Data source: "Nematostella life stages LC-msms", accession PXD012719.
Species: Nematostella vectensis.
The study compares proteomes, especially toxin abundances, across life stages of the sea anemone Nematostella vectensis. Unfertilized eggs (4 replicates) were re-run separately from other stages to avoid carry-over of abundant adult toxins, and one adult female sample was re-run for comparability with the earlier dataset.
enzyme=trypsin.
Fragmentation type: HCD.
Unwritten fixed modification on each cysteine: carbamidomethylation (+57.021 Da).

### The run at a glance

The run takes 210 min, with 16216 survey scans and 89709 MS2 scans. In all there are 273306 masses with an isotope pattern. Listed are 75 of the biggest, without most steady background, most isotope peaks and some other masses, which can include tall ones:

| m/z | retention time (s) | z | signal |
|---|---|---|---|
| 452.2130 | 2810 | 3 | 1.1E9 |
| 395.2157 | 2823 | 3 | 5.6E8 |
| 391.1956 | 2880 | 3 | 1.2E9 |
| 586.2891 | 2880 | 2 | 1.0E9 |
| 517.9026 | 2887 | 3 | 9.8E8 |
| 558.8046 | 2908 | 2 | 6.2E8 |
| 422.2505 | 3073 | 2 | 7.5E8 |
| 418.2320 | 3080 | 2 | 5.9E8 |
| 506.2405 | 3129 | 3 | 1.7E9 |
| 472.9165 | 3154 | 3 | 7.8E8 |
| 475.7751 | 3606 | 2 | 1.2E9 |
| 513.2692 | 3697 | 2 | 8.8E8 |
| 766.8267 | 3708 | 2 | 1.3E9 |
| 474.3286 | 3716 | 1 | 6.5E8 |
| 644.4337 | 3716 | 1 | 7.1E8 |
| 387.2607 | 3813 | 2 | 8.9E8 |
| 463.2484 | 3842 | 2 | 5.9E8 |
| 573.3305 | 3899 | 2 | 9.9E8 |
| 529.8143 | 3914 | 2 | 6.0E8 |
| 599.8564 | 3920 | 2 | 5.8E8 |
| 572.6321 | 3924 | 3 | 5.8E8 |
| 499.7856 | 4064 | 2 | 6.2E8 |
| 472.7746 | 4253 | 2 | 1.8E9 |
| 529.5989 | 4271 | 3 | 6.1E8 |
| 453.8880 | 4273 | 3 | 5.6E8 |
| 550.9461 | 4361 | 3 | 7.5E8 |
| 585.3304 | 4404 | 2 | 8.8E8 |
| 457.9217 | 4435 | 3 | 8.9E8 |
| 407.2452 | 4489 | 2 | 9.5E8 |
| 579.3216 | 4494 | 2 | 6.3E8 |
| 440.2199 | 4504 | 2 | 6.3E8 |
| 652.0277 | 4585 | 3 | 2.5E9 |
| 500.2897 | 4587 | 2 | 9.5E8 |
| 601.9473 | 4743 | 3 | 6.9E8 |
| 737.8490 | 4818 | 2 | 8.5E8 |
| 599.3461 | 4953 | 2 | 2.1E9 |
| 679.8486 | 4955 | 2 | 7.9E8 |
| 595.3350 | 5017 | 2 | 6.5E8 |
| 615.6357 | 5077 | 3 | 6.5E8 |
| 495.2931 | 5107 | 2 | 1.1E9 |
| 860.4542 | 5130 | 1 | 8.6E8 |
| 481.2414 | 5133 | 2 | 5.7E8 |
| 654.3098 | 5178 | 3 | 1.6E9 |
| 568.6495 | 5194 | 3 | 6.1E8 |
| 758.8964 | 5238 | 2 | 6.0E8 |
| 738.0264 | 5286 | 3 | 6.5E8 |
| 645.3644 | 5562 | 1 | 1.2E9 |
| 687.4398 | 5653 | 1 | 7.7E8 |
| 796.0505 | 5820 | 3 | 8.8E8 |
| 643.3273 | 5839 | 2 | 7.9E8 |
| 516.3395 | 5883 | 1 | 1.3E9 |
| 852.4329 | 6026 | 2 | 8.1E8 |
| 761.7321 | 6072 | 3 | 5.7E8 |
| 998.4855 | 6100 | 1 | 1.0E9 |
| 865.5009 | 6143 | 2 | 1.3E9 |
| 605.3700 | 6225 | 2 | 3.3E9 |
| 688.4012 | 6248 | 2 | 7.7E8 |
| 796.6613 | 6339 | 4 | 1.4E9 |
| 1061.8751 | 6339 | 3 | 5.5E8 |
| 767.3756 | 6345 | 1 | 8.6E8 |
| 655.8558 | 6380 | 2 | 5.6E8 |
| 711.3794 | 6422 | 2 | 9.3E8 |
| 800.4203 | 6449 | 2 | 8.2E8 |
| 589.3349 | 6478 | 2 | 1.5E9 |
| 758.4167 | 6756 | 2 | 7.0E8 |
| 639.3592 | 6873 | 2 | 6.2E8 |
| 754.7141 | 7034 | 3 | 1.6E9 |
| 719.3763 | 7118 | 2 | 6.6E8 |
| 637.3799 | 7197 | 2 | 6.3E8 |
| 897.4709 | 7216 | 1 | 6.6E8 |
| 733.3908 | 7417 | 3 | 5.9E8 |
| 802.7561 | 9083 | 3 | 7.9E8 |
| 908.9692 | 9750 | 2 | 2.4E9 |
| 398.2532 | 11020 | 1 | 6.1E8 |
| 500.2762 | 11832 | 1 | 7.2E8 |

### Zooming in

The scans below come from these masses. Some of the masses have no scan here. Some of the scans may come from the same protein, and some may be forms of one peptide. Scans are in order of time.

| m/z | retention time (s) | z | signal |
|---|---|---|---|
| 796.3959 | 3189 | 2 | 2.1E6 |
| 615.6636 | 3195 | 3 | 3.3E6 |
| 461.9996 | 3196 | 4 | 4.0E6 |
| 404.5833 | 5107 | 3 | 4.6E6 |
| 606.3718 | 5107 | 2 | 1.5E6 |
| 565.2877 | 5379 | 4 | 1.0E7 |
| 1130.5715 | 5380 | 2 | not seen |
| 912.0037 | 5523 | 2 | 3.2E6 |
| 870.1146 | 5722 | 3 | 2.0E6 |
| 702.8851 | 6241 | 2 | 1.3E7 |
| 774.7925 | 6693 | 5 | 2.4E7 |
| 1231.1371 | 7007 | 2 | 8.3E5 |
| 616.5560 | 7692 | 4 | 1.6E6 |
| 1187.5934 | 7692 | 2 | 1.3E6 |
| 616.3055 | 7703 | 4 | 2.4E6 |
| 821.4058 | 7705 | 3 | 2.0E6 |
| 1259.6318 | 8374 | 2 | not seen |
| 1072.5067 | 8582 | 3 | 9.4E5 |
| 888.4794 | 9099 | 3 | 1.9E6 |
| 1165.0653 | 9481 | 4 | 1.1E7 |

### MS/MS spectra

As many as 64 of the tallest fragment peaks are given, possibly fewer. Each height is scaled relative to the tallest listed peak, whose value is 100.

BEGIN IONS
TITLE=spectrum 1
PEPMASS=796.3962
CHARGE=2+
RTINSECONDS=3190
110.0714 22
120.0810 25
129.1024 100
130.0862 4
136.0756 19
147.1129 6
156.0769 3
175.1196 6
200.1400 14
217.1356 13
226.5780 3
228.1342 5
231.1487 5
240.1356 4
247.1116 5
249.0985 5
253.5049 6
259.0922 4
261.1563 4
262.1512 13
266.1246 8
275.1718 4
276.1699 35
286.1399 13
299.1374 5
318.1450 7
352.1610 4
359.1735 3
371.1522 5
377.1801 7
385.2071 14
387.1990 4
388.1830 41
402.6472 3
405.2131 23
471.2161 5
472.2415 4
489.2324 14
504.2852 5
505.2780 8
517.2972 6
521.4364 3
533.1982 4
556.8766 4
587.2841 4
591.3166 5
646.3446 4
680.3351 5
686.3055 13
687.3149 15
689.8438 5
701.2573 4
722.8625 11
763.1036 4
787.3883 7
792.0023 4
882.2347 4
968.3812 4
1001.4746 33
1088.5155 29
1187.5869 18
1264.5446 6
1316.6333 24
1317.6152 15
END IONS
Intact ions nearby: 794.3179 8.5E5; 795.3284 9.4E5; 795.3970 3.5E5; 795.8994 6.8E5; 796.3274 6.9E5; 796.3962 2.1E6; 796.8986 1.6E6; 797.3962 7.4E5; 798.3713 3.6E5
Peptide: FKEVSPEEEELQK
Match probability: 0.99
Protein: CAP-Gly domain-containing protein (NEMVEDRAFT_v1g186704, A7S7S7)
Labelled peaks: 120.0810 [immonium F], 129.1024 [y1-18], 130.0862 [y1-17], 147.1129 [y1], 259.0922 [internal EE], 275.1718 [y2], 276.1699 [b2], 387.1990 [b3-18], 388.1830 [b3-17], 405.2131 [b3], 504.2852 [b4], 517.2972 [y4], 591.3166 [b5], 646.3446 [y5], 722.8625 [y12(2+)], 787.3883 [p-18(2+)], 1001.4746 [y8], 1088.5155 [y9], 1187.5869 [y10], 1316.6333 [y11], 1317.6152 [b11]

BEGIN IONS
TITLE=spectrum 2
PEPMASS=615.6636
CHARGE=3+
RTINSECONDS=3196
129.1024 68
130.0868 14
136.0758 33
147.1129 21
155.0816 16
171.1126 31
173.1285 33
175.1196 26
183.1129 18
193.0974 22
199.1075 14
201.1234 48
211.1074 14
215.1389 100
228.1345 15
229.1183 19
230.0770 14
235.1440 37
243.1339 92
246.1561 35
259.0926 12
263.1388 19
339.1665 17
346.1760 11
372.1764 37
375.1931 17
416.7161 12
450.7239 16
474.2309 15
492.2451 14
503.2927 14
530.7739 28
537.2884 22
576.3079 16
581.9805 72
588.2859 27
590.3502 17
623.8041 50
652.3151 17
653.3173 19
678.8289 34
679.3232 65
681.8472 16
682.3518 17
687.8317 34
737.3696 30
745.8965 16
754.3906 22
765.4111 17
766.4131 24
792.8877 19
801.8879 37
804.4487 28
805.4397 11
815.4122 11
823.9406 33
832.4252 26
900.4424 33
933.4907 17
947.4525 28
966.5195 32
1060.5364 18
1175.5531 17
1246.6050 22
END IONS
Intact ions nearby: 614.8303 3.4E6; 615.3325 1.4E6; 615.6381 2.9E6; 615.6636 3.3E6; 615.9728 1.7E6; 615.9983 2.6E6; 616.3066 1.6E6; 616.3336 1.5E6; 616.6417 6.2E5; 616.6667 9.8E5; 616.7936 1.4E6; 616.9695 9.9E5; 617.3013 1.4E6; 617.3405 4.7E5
Peptide: TPGVKPGQFEDVSKVEK
Match probability: 0.99
Protein: CAP-Gly domain-containing protein (NEMVEDRAFT_v1g186704, A7S7S7)
Labelled peaks: 129.1024 [y1-18], 130.0868 [y1-17], 147.1129 [y1], 171.1126 [a2], 199.1075 [b2], 228.1345 [a3], 581.9805 [y16(3+)], 590.3502 [y5], 681.8472 [y12(2+)], 682.3518 [y12(2+) iso1], 745.8965 [y13(2+)], 804.4487 [y7], 823.9406 [y15(2+)], 933.4907 [y8]

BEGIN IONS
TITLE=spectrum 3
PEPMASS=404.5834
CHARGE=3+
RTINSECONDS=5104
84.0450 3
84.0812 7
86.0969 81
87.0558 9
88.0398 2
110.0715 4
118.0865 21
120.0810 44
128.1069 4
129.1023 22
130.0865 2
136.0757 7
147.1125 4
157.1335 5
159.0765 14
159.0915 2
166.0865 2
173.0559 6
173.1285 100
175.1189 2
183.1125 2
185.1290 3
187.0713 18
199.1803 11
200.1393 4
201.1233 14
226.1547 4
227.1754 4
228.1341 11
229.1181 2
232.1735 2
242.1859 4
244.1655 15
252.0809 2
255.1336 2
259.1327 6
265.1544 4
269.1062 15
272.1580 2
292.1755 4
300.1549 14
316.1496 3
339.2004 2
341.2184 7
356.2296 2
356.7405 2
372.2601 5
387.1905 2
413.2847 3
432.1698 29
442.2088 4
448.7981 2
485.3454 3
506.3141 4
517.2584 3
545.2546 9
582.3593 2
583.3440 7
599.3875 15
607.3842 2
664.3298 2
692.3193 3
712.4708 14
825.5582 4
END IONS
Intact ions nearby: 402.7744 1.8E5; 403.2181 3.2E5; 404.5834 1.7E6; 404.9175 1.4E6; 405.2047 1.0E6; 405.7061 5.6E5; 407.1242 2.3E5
Peptide: SLDALLNLKPK
Match probability: 0.99
Protein: Metallo-beta-lactamase domain-containing protein (NEMVEDRAFT_v1g230617, A7SNX1)
Labelled peaks: 84.0812 [immonium K-17], 86.0969 [immonium L/I], 87.0558 [immonium N], 88.0398 [immonium D], 129.1023 [y1-18], 130.0865 [y1-17], 147.1125 [y1], 157.1335 [internal AL-28], 159.0765 [internal DA-28], 173.1285 [a2], 183.1125 [b2-18], 185.1290 [internal AL], 187.0713 [internal DA], 199.1803 [internal LL-28], 200.1393 [internal LN-28], 201.1233 [b2], 226.1547 [y2-18], 227.1754 [internal LL], 228.1341 [internal LN], 229.1181 [internal LD], 242.1859 [internal LK], 244.1655 [y2], 300.1549 [internal LDA], 316.1496 [b3], 341.2184 [internal LLN], 356.2296 [internal NLK], 356.7405 [y6(2+)], 372.2601 [y3], 387.1905 [b4], 413.2847 [y7(2+)], 448.7981 [y8(2+)], 485.3454 [y4], 506.3141 [y9(2+)], 582.3593 [y5-17], 599.3875 [y5], 712.4708 [y6], 825.5582 [y7]

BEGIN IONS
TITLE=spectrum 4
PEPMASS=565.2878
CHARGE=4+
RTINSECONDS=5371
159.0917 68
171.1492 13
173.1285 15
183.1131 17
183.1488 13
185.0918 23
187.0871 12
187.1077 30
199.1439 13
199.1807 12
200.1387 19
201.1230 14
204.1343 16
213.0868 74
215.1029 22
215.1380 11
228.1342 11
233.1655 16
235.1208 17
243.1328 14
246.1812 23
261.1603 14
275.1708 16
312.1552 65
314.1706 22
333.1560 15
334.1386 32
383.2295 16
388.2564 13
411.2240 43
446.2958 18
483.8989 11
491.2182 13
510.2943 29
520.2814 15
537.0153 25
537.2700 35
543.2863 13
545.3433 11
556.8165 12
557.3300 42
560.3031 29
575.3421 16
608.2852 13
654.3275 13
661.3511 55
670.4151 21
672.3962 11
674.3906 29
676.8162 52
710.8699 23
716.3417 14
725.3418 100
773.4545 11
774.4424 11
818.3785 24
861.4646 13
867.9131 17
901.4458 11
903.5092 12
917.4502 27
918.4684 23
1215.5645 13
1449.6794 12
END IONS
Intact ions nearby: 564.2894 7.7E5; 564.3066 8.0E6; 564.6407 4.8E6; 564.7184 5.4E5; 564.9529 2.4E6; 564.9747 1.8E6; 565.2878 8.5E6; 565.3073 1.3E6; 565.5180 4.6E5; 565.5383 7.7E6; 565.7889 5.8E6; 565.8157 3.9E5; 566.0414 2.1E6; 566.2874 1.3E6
Peptide: IPDVVVWPHCHDEVESIVK
Match probability: 0.99
Protein: Alkylglycerone-phosphate synthase (NEMVEDRAFT_v1g240794, A7RUJ7)
Labelled peaks: 159.0917 [immonium W], 183.1488 [a2], 215.1380 [y4-17(2+)], 246.1812 [y2], 312.1552 [internal PDV], 314.1706 [internal DVV], 411.2240 [internal PDVV], 446.2958 [y4], 483.8989 [y12(3+)], 510.2943 [internal PDVVV], 537.0153 [y18(4+)], 537.2700 [y18(4+) iso1], 557.3300 [y5-18], 575.3421 [y5], 608.2852 [y10(2+)], 676.8162 [y11(2+)], 716.3417 [y12-18(2+)], 725.3418 [y12(2+)], 818.3785 [y13(2+)], 867.9131 [y14(2+)], 901.4458 [y8-17], 917.4502 [y15(2+)], 918.4684 [y8], 1215.5645 [y10], 1449.6794 [y12]

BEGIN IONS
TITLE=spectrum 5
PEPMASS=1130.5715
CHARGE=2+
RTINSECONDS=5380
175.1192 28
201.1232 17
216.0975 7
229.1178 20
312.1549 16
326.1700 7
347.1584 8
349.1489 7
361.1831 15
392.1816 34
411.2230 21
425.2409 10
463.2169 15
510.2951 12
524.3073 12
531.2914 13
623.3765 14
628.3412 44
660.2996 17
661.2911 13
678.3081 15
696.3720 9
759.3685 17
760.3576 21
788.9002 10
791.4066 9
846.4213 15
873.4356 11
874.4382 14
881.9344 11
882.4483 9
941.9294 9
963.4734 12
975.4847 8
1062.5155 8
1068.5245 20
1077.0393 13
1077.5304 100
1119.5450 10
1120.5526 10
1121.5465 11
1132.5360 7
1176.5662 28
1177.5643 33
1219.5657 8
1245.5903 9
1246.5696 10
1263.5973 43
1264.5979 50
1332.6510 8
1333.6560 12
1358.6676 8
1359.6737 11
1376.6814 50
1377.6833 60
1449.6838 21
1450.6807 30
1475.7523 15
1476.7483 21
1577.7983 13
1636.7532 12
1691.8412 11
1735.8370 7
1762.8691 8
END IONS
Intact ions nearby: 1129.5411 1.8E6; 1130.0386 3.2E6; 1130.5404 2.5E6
Peptide: IPDVVVWPHCHDEVESIVK selected as M+2
Match probability: 0.55
Protein: Alkylglycerone-phosphate synthase (NEMVEDRAFT_v1g240794, A7RUJ7), if the peptide is right
Labelled peaks: 326.1700 [b3], 425.2409 [b4], 524.3073 [b5], 623.3765 [b6], 1120.5526 [p-18(2+)], 1449.6838 [y12], 1450.6807 [y12 iso1]

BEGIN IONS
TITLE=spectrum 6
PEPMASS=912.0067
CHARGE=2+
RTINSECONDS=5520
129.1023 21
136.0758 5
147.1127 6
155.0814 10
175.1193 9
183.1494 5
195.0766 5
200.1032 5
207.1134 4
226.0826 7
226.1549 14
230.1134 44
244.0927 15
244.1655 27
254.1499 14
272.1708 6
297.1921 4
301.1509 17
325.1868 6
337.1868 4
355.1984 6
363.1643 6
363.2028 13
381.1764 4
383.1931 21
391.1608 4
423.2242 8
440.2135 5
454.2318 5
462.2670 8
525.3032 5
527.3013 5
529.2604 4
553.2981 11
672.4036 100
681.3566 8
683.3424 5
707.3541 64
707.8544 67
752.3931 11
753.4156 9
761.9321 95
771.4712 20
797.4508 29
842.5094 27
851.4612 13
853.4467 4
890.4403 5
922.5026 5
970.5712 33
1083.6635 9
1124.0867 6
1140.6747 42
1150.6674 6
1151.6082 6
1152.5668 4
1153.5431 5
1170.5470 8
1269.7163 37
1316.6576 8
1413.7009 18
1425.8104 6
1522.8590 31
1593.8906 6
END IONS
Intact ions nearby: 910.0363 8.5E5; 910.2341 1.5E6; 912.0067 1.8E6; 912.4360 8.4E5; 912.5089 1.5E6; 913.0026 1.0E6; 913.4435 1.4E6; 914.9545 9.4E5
Peptide: TQAPGVEGLQAVPIVTSR
Match probability: 0.99
Protein: Ig-like domain-containing protein (NEMVEDRAFT_v1g4493, A7TCD9)
Labelled peaks: 155.0814 [internal PG], 175.1193 [y1], 200.1032 [internal QA], 230.1134 [b2], 254.1499 [internal PGV], 301.1509 [b3], 325.1868 [internal APGV], 363.2028 [y3], 381.1764 [b4-17], 383.1931 [internal PGVE], 440.2135 [internal PGVEG], 462.2670 [y4], 553.2981 [internal PGVEGL], 672.4036 [y6], 683.3424 [b7], 753.4156 [y15-17(2+)], 761.9321 [y15(2+)], 771.4712 [y7], 797.4508 [y16(2+)], 842.5094 [y8], 853.4467 [b9], 970.5712 [y9], 1083.6635 [y10], 1140.6747 [y11], 1151.6082 [b12], 1269.7163 [y12], 1425.8104 [y14], 1522.8590 [y15], 1593.8906 [y16]

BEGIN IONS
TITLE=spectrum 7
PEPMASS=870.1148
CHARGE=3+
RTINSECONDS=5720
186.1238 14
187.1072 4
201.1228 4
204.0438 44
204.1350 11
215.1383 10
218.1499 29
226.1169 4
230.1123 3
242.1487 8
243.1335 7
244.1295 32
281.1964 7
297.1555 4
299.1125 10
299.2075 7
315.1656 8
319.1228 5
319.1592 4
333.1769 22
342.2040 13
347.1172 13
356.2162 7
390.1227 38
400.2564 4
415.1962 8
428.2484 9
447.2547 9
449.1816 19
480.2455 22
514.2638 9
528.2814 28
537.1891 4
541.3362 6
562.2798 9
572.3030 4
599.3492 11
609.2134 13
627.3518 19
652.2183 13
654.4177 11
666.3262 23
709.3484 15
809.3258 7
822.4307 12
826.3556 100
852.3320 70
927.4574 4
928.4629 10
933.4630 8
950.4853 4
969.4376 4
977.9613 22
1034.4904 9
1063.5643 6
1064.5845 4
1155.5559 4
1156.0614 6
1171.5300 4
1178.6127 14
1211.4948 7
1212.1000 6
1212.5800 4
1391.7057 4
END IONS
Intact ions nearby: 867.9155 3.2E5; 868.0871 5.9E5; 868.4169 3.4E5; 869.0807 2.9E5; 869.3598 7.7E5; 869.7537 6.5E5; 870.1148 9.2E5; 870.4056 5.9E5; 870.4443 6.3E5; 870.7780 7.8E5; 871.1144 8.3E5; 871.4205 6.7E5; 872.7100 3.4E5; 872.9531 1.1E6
Peptide: GKLELITGCSSANVDLQLFDKDGK
Match probability: 0.99
Protein: CAP-Gly domain-containing protein (NEMVEDRAFT_v1g186704, A7S7S7)
Labelled peaks: 186.1238 [b2], 187.1072 [y2-17], 204.1350 [y2], 281.1964 [b3-18], 299.2075 [b3], 319.1592 [y3], 356.2162 [internal LEL], 400.2564 [a4], 428.2484 [b4], 447.2547 [y4], 541.3362 [b5], 562.2798 [y5], 654.4177 [b6], 666.3262 [b13(2+)], 709.3484 [y6], 822.4307 [y7], 933.4630 [y8-17], 950.4853 [y8], 969.4376 [y18-17(2+)], 977.9613 [y18(2+)], 1034.4904 [y19(2+)], 1063.5643 [y9], 1155.5559 [y21(2+)], 1156.0614 [y21(2+) iso1], 1178.6127 [y10], 1212.1000 [y22(2+)], 1391.7057 [y12]

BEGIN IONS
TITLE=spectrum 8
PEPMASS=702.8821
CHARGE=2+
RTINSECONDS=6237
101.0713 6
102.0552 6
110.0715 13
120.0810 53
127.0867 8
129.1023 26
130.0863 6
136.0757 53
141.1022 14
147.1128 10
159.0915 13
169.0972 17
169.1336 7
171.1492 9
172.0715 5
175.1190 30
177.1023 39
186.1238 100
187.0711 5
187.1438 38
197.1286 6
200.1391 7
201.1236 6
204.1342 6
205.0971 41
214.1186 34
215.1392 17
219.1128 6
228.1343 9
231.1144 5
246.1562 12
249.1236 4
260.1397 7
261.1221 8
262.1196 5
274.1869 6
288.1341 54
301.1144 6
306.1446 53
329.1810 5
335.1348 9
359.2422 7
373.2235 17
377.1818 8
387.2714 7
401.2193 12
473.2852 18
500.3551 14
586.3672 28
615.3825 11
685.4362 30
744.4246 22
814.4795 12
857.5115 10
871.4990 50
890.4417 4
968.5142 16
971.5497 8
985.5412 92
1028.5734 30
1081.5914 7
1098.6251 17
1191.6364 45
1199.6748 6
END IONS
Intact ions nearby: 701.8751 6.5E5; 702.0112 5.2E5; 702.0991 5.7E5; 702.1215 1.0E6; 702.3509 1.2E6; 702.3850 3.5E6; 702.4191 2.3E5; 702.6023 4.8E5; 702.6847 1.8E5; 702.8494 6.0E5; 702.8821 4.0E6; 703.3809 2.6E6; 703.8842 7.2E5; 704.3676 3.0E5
Peptide: NVYGNIEDIIVR
Match probability: 0.90
Protein: Alkylglycerone-phosphate synthase (NEMVEDRAFT_v1g240794, A7RUJ7)
Labelled peaks: 102.0552 [immonium E], 136.0757 [immonium Y], 175.1190 [y1], 186.1238 [a2], 214.1186 [b2], 274.1869 [y2], 335.1348 [internal YGN], 377.1818 [b3], 387.2714 [y3], 500.3551 [y4], 615.3825 [y5], 744.4246 [y6], 857.5115 [y7], 971.5497 [y8], 1028.5734 [y9], 1191.6364 [y10]
Apparently also in the isolation window: GFTINGEVLNLAR (2+, m/z 702.39): 205.0971 [b2], 246.1562 [y2], 306.1446 [b3], 359.2422 [y3], 473.2852 [y4], 586.3672 [y5], 685.4362 [y6], 814.4795 [y7], 871.4990 [y8], 985.5412 [y9], 1098.6251 [y10], 1199.6748 [y11]

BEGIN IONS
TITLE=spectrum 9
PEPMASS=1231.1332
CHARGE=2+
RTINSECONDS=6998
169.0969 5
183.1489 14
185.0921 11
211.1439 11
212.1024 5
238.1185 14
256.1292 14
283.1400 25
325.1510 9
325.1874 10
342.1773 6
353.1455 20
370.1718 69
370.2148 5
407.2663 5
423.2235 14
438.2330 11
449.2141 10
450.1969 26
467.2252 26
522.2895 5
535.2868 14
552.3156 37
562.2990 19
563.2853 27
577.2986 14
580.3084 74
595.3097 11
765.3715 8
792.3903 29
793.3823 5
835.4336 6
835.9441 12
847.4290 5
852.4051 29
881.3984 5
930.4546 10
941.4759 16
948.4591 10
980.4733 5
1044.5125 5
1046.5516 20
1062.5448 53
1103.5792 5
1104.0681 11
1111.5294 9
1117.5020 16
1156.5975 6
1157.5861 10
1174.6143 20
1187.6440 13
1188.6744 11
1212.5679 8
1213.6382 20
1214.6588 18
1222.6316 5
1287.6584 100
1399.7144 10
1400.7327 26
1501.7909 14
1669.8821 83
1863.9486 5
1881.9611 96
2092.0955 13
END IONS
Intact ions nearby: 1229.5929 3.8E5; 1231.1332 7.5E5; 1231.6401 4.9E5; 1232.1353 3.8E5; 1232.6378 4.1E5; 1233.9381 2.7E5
Peptide: SPANPLPDPATLPQPISNEDFLK
Match probability: 0.99
Protein: Alkylglycerone-phosphate synthase (NEMVEDRAFT_v1g240794, A7RUJ7)
Labelled peaks: 169.0969 [internal PA], 183.1489 [internal PL-28], 185.0921 [b2], 211.1439 [internal PL], 212.1024 [internal NP], 238.1185 [b3-18], 256.1292 [b3], 283.1400 [internal PAN], 325.1874 [internal NPL], 342.1773 [a4], 353.1455 [b4-17], 370.1718 [b4], 407.2663 [y3], 423.2235 [internal PLPD], 449.2141 [b5-18], 450.1969 [b5-17], 467.2252 [b5], 522.2895 [y4], 552.3156 [a6], 562.2990 [b6-18], 563.2853 [b6-17], 580.3084 [b6], 595.3097 [internal PDPATL], 765.3715 [y6], 792.3903 [b8], 852.4051 [y7], 941.4759 [y17(2+)], 948.4591 [y8-17], 1046.5516 [y19(2+)], 1062.5448 [y9], 1103.5792 [y20(2+)], 1156.5975 [b12-18], 1157.5861 [b12-17], 1174.6143 [b12], 1222.6316 [p-17(2+)], 1287.6584 [y11], 1399.7144 [b14], 1400.7327 [y12], 1501.7909 [y13], 1669.8821 [y15], 1863.9486 [y17-18], 1881.9611 [y17], 2092.0955 [y19]

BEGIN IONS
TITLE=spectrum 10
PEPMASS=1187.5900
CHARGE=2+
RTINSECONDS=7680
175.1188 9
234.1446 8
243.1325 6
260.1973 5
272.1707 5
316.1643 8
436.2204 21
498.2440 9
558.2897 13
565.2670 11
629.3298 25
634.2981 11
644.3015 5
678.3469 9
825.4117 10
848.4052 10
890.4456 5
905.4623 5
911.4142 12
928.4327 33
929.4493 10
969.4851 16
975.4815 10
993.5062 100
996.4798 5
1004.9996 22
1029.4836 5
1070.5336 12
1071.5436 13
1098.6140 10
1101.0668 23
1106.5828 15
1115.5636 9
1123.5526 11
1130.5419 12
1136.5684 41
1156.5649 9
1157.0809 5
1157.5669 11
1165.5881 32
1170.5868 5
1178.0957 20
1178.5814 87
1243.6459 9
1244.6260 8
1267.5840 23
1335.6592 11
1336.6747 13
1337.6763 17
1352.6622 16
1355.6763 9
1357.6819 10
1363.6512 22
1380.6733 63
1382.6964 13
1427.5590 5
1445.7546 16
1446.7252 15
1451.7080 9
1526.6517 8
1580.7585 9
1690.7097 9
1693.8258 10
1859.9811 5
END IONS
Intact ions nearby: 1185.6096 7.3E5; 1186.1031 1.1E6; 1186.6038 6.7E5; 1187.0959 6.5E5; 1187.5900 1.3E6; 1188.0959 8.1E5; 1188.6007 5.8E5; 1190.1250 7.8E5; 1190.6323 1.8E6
Peptide: GTSTSFVLEDTVPMENYLELK selected as M+1
Match probability: 0.70
Protein: Arf-GAP domain-containing protein (NEMVEDRAFT_v1g241184, A7RWJ1), if the peptide is right
Labelled peaks: 260.1973 [y2], 890.4456 [y7-18], 1004.9996 [y17-18(2+)], 1136.5684 [y9], 1178.0957 [p-18(2+)], 1178.5814 [p-17(2+)], 1336.6747 [y11], 1337.6763 [y11 iso1], 1451.7080 [y12], 1580.7585 [y13], 1693.8258 [y14]

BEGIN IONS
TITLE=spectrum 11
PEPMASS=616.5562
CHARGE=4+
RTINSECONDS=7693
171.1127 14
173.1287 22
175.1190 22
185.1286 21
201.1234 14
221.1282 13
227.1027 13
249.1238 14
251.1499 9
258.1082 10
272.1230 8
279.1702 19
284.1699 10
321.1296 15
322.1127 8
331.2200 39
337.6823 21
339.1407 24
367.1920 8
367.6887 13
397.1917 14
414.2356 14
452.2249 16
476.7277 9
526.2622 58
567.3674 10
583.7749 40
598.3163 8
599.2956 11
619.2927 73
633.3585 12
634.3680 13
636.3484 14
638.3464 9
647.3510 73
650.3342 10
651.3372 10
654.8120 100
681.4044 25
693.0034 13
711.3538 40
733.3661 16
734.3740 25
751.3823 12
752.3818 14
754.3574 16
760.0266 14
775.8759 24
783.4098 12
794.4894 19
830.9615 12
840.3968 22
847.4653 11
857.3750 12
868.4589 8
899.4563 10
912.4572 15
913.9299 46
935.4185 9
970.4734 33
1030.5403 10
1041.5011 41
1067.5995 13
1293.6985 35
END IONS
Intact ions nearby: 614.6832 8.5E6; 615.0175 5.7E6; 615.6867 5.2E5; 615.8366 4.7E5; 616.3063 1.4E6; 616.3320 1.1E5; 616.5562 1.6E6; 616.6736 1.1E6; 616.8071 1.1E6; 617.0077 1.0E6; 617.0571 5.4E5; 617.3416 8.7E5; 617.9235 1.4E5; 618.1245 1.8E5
Peptide: ALSNHLFEELAADVYDEVDRR selected as M+1
Match probability: 0.99
Protein: Arf-GAP domain-containing protein (NEMVEDRAFT_v1g241184, A7RWJ1)
Labelled peaks: 173.1287 [internal LS-28], 175.1190 [y1], 185.1286 [b2], 201.1234 [internal LS], 251.1499 [internal HL], 258.1082 [internal AAD], 321.1296 [internal SNH-18], 331.2200 [y2], 337.6823 [y5(2+)], 339.1407 [internal SNH], 452.2249 [internal LSNH], 476.7277 [y7(2+)], 526.2622 [y8(2+)], 583.7749 [y9(2+)], 619.2927 [y10(2+)], 636.3484 [b6], 654.8120 [y11(2+)], 693.0034 [y17(3+)], 711.3538 [y12(2+)], 760.0266 [y19(3+)], 775.8759 [y13(2+)], 783.4098 [b7], 840.3968 [y14(2+)], 912.4572 [b8], 913.9299 [y15(2+)], 935.4185 [y7-17], 970.4734 [y16(2+)], 1041.5011 [b9]

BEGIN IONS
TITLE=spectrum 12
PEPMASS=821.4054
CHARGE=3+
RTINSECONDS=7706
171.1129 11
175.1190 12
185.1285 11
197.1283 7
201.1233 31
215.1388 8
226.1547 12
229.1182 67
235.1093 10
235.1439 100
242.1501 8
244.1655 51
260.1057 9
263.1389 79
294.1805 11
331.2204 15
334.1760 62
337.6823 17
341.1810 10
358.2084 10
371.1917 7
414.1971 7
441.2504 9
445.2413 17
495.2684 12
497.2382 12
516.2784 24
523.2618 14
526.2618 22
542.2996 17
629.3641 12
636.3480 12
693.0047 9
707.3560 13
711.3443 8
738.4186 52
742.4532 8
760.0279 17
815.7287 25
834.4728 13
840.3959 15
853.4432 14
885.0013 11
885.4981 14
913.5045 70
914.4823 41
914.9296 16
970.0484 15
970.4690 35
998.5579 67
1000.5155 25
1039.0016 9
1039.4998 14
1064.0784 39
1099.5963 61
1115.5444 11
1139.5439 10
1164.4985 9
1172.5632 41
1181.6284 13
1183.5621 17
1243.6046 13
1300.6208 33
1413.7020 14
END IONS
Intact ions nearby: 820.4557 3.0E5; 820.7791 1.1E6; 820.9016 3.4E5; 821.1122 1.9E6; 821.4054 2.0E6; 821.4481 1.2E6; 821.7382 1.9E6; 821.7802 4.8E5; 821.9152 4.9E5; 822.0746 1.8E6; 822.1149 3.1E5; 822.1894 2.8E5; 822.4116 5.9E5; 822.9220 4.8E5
Peptide: ALSNHLFEELAADVYDEVDRR
Match probability: 0.99
Protein: Arf-GAP domain-containing protein (NEMVEDRAFT_v1g241184, A7RWJ1)
Labelled peaks: 175.1190 [y1], 185.1285 [b2], 244.1655 [a3], 331.2204 [y2], 337.6823 [y5(2+)], 495.2684 [a5], 523.2618 [b5], 526.2618 [y8(2+)], 636.3480 [b6], 760.0279 [y19(3+)], 815.7287 [p-17(3+)], 840.3959 [y14(2+)], 970.4690 [y16(2+)], 1039.0016 [y17(2+)], 1039.4998 [y17(2+) iso1], 1139.5439 [y19(2+)]

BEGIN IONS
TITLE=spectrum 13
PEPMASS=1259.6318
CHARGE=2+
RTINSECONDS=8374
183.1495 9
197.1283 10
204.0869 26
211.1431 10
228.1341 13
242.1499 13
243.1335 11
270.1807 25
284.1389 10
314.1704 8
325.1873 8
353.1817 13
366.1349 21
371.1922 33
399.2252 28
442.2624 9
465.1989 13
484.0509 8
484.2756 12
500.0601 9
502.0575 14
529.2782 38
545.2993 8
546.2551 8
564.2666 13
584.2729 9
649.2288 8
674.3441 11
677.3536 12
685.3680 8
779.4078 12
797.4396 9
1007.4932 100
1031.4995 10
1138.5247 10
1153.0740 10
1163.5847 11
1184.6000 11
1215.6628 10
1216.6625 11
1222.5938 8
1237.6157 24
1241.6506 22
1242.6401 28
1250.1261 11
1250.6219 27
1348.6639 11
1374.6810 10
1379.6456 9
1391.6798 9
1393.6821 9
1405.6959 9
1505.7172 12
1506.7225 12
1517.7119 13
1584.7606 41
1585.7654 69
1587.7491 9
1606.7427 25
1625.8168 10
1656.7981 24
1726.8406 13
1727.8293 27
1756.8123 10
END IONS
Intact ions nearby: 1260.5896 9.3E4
Peptide: ELQILEALTNNNGVPMSSMDLVK selected as M+2
Match probability: 0.80
Protein: Metallo-beta-lactamase domain-containing protein (NEMVEDRAFT_v1g230617, A7SNX1), if the peptide is right
Labelled peaks: 243.1335 [b2], 314.1704 [internal LEA], 353.1817 [b3-18], 371.1922 [b3], 484.2756 [b4], 649.2288 [internal PMSSMD], 674.3441 [y6-18], 779.4078 [y7], 797.4396 [b7], 1007.4932 [y9], 1163.5847 [y11], 1250.1261 [p-17(2+)], 1250.6219 [p-17(2+) iso1], 1391.6798 [y13], 1393.6821 [b13-17], 1505.7172 [y14], 1506.7225 [y14 iso1], 1606.7427 [y15]

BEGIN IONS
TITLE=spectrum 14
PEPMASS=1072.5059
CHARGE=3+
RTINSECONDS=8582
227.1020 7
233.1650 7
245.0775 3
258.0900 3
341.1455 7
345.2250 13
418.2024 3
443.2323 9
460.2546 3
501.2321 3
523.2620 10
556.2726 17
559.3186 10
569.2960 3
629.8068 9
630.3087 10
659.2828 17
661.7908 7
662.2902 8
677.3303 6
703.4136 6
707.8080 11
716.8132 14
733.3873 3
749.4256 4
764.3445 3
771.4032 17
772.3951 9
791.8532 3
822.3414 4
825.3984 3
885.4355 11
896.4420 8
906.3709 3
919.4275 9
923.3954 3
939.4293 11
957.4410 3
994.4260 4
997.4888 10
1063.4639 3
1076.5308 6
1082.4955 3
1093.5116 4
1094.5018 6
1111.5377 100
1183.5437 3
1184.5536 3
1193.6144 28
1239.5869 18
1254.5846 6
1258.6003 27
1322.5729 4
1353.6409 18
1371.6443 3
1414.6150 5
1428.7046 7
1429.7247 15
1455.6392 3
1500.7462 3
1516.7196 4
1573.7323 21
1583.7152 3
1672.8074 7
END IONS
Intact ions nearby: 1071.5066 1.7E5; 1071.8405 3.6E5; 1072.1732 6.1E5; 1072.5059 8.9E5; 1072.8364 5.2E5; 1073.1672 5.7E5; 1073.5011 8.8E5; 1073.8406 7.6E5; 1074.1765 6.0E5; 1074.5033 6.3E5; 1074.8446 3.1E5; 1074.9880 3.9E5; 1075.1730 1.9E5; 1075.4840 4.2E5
Peptide: FIPCSSNIYTAVNDMAGLFPENPDVDAVR selected as M+3
Match probability: 0.60
Alternatives: FIPCSSNIYTAVN[+0.9840]DMAGLFPENPDVDAVR selected as M+2 (0.30)
A deamidated peptide is hard to tell from a heavier isotope of the unmodified one.
Protein: Arf-GAP domain-containing protein (NEMVEDRAFT_v1g241184, A7RWJ1)
Labelled peaks (first sequence): 227.1020 [internal PE], 233.1650 [a2], 258.0900 [internal PC], 341.1455 [internal PEN], 345.2250 [y3], 443.2323 [y8(2+)], 460.2546 [y4], 556.2726 [y10(2+)], 559.3186 [y5], 629.8068 [y11(2+)], 630.3087 [y11(2+) iso1], 659.2828 [internal PCSSNI], 677.3303 [y12-18(2+)], 771.4032 [y7], 885.4355 [y8], 919.4275 [b8], 1082.4955 [b9], 1093.5116 [y10-18], 1094.5018 [y10-17], 1111.5377 [y10], 1183.5437 [b10], 1184.5536 [b10 iso1], 1254.5846 [b11], 1258.6003 [y11], 1353.6409 [b12], 1428.7046 [y13]

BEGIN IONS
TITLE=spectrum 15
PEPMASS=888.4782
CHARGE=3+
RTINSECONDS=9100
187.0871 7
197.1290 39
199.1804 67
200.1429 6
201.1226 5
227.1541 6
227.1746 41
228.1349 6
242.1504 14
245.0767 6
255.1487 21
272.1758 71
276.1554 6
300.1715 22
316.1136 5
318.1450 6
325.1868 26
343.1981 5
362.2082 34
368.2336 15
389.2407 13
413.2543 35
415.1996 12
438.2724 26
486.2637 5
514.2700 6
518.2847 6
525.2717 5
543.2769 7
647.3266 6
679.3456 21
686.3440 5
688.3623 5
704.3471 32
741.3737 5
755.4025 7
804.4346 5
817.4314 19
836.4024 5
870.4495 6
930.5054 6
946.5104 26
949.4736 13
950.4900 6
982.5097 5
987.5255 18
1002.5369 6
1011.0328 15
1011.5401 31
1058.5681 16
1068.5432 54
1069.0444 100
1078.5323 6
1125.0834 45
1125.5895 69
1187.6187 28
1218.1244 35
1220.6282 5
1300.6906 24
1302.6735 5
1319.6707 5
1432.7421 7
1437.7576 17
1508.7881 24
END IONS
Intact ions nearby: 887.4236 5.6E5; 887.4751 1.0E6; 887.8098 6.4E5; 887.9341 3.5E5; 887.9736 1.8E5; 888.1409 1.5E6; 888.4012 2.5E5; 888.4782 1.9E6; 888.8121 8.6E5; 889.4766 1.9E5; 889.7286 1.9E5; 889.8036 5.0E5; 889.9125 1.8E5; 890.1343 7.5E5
Peptide: ILWIDEGNLVAHIEAGIIGEELEK selected as M+2
Match probability: 0.99
Protein: Alkylglycerone-phosphate synthase (NEMVEDRAFT_v1g240794, A7RUJ7)
Labelled peaks: 199.1804 [a2], 227.1746 [b2], 228.1349 [internal NL], 242.1504 [internal AGI], 245.0767 [internal DE], 272.1758 [internal LW-28], 276.1554 [y2], 300.1715 [internal LW], 316.1136 [internal GEE], 389.2407 [y3], 413.2543 [b3], 415.1996 [internal WID], 518.2847 [y4], 647.3266 [y5], 686.3440 [y6-18], 704.3471 [y6], 804.4346 [y15(2+)], 817.4314 [y7], 930.5054 [y8], 946.5104 [y18(2+)], 987.5255 [y9], 1011.0328 [y19(2+)], 1011.5401 [y19(2+) iso1], 1058.5681 [y10], 1068.5432 [y20(2+)], 1069.0444 [y20(2+) iso1], 1125.0834 [y21(2+)], 1125.5895 [y21(2+) iso1], 1187.6187 [y11], 1218.1244 [y22(2+)], 1300.6906 [y12], 1437.7576 [y13], 1508.7881 [y14]

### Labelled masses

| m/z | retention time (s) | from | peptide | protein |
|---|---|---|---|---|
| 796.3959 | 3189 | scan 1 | FKEVSPEEEELQK | CAP-Gly domain-containing protein (A7S7S7) |
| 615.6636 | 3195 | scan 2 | TPGVKPGQFEDVSKVEK | CAP-Gly domain-containing protein (A7S7S7) |
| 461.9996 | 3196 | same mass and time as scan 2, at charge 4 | TPGVKPGQFEDVSKVEK | CAP-Gly domain-containing protein (A7S7S7) |
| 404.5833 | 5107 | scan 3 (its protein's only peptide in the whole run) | SLDALLNLKPK | Metallo-beta-lactamase domain-containing protein (A7SNX1) (rests on one peptide) |
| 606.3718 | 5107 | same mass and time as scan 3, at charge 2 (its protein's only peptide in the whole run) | SLDALLNLKPK | Metallo-beta-lactamase domain-containing protein (A7SNX1) (rests on one peptide) |
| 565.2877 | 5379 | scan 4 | IPDVVVWPHCHDEVESIVK | Alkylglycerone-phosphate synthase (A7RUJ7) |
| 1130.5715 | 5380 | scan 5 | IPDVVVWPHCHDEVESIVK selected as M+2 (uncertain) | Alkylglycerone-phosphate synthase (A7RUJ7), if the peptide is right |
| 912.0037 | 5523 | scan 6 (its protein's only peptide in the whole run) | TQAPGVEGLQAVPIVTSR | Ig-like domain-containing protein (A7TCD9) (rests on one peptide) |
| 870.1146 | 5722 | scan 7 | GKLELITGCSSANVDLQLFDKDGK | CAP-Gly domain-containing protein (A7S7S7) |
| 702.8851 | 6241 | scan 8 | NVYGNIEDIIVR | Alkylglycerone-phosphate synthase (A7RUJ7) |
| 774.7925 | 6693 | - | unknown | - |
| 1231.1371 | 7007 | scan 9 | SPANPLPDPATLPQPISNEDFLK | Alkylglycerone-phosphate synthase (A7RUJ7) |
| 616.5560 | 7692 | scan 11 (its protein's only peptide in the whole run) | ALSNHLFEELAADVYDEVDRR selected as M+1 | Arf-GAP domain-containing protein (A7RWJ1) (rests on one peptide) |
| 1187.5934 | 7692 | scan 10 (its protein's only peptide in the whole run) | GTSTSFVLEDTVPMENYLELK selected as M+1 (uncertain) | Arf-GAP domain-containing protein (A7RWJ1), if the peptide is right (rests on one peptide) |
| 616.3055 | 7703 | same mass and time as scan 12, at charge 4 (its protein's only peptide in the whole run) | ALSNHLFEELAADVYDEVDRR | Arf-GAP domain-containing protein (A7RWJ1) (rests on one peptide) |
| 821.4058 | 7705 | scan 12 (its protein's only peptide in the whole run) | ALSNHLFEELAADVYDEVDRR | Arf-GAP domain-containing protein (A7RWJ1) (rests on one peptide) |
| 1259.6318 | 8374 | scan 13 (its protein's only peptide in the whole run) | ELQILEALTNNNGVPMSSMDLVK selected as M+2 (uncertain) | Metallo-beta-lactamase domain-containing protein (A7SNX1), if the peptide is right (rests on one peptide) |
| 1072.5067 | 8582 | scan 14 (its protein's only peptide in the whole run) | FIPCSSNIYTAVNDMAGLFPENPDVDAVR selected as M+3 (uncertain) | Arf-GAP domain-containing protein (A7RWJ1) (rests on one peptide) |
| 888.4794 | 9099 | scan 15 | ILWIDEGNLVAHIEAGIIGEELEK selected as M+2 | Alkylglycerone-phosphate synthase (A7RUJ7) |
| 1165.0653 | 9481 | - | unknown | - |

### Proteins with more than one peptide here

- Scans 1, 2 and 7: 3 peptides of CAP-Gly domain-containing protein (NEMVEDRAFT_v1g186704, A7S7S7). These scans cover residues 38-61, 90-106 and 133-145 of its 246 residues.
- Scans 4, 8, 9 and 15: 4 peptides of Alkylglycerone-phosphate synthase (NEMVEDRAFT_v1g240794, A7RUJ7). These scans cover residues 95-117, 156-174, 217-240 and 275-286 of its 609 residues. Scan 5 may belong here too.
- Scans 11, 12 and 14: 2 peptides of Arf-GAP domain-containing protein (NEMVEDRAFT_v1g241184, A7RWJ1). These scans cover residues 270-290 and 607-635 of its 692 residues. Scan 10 may belong here too.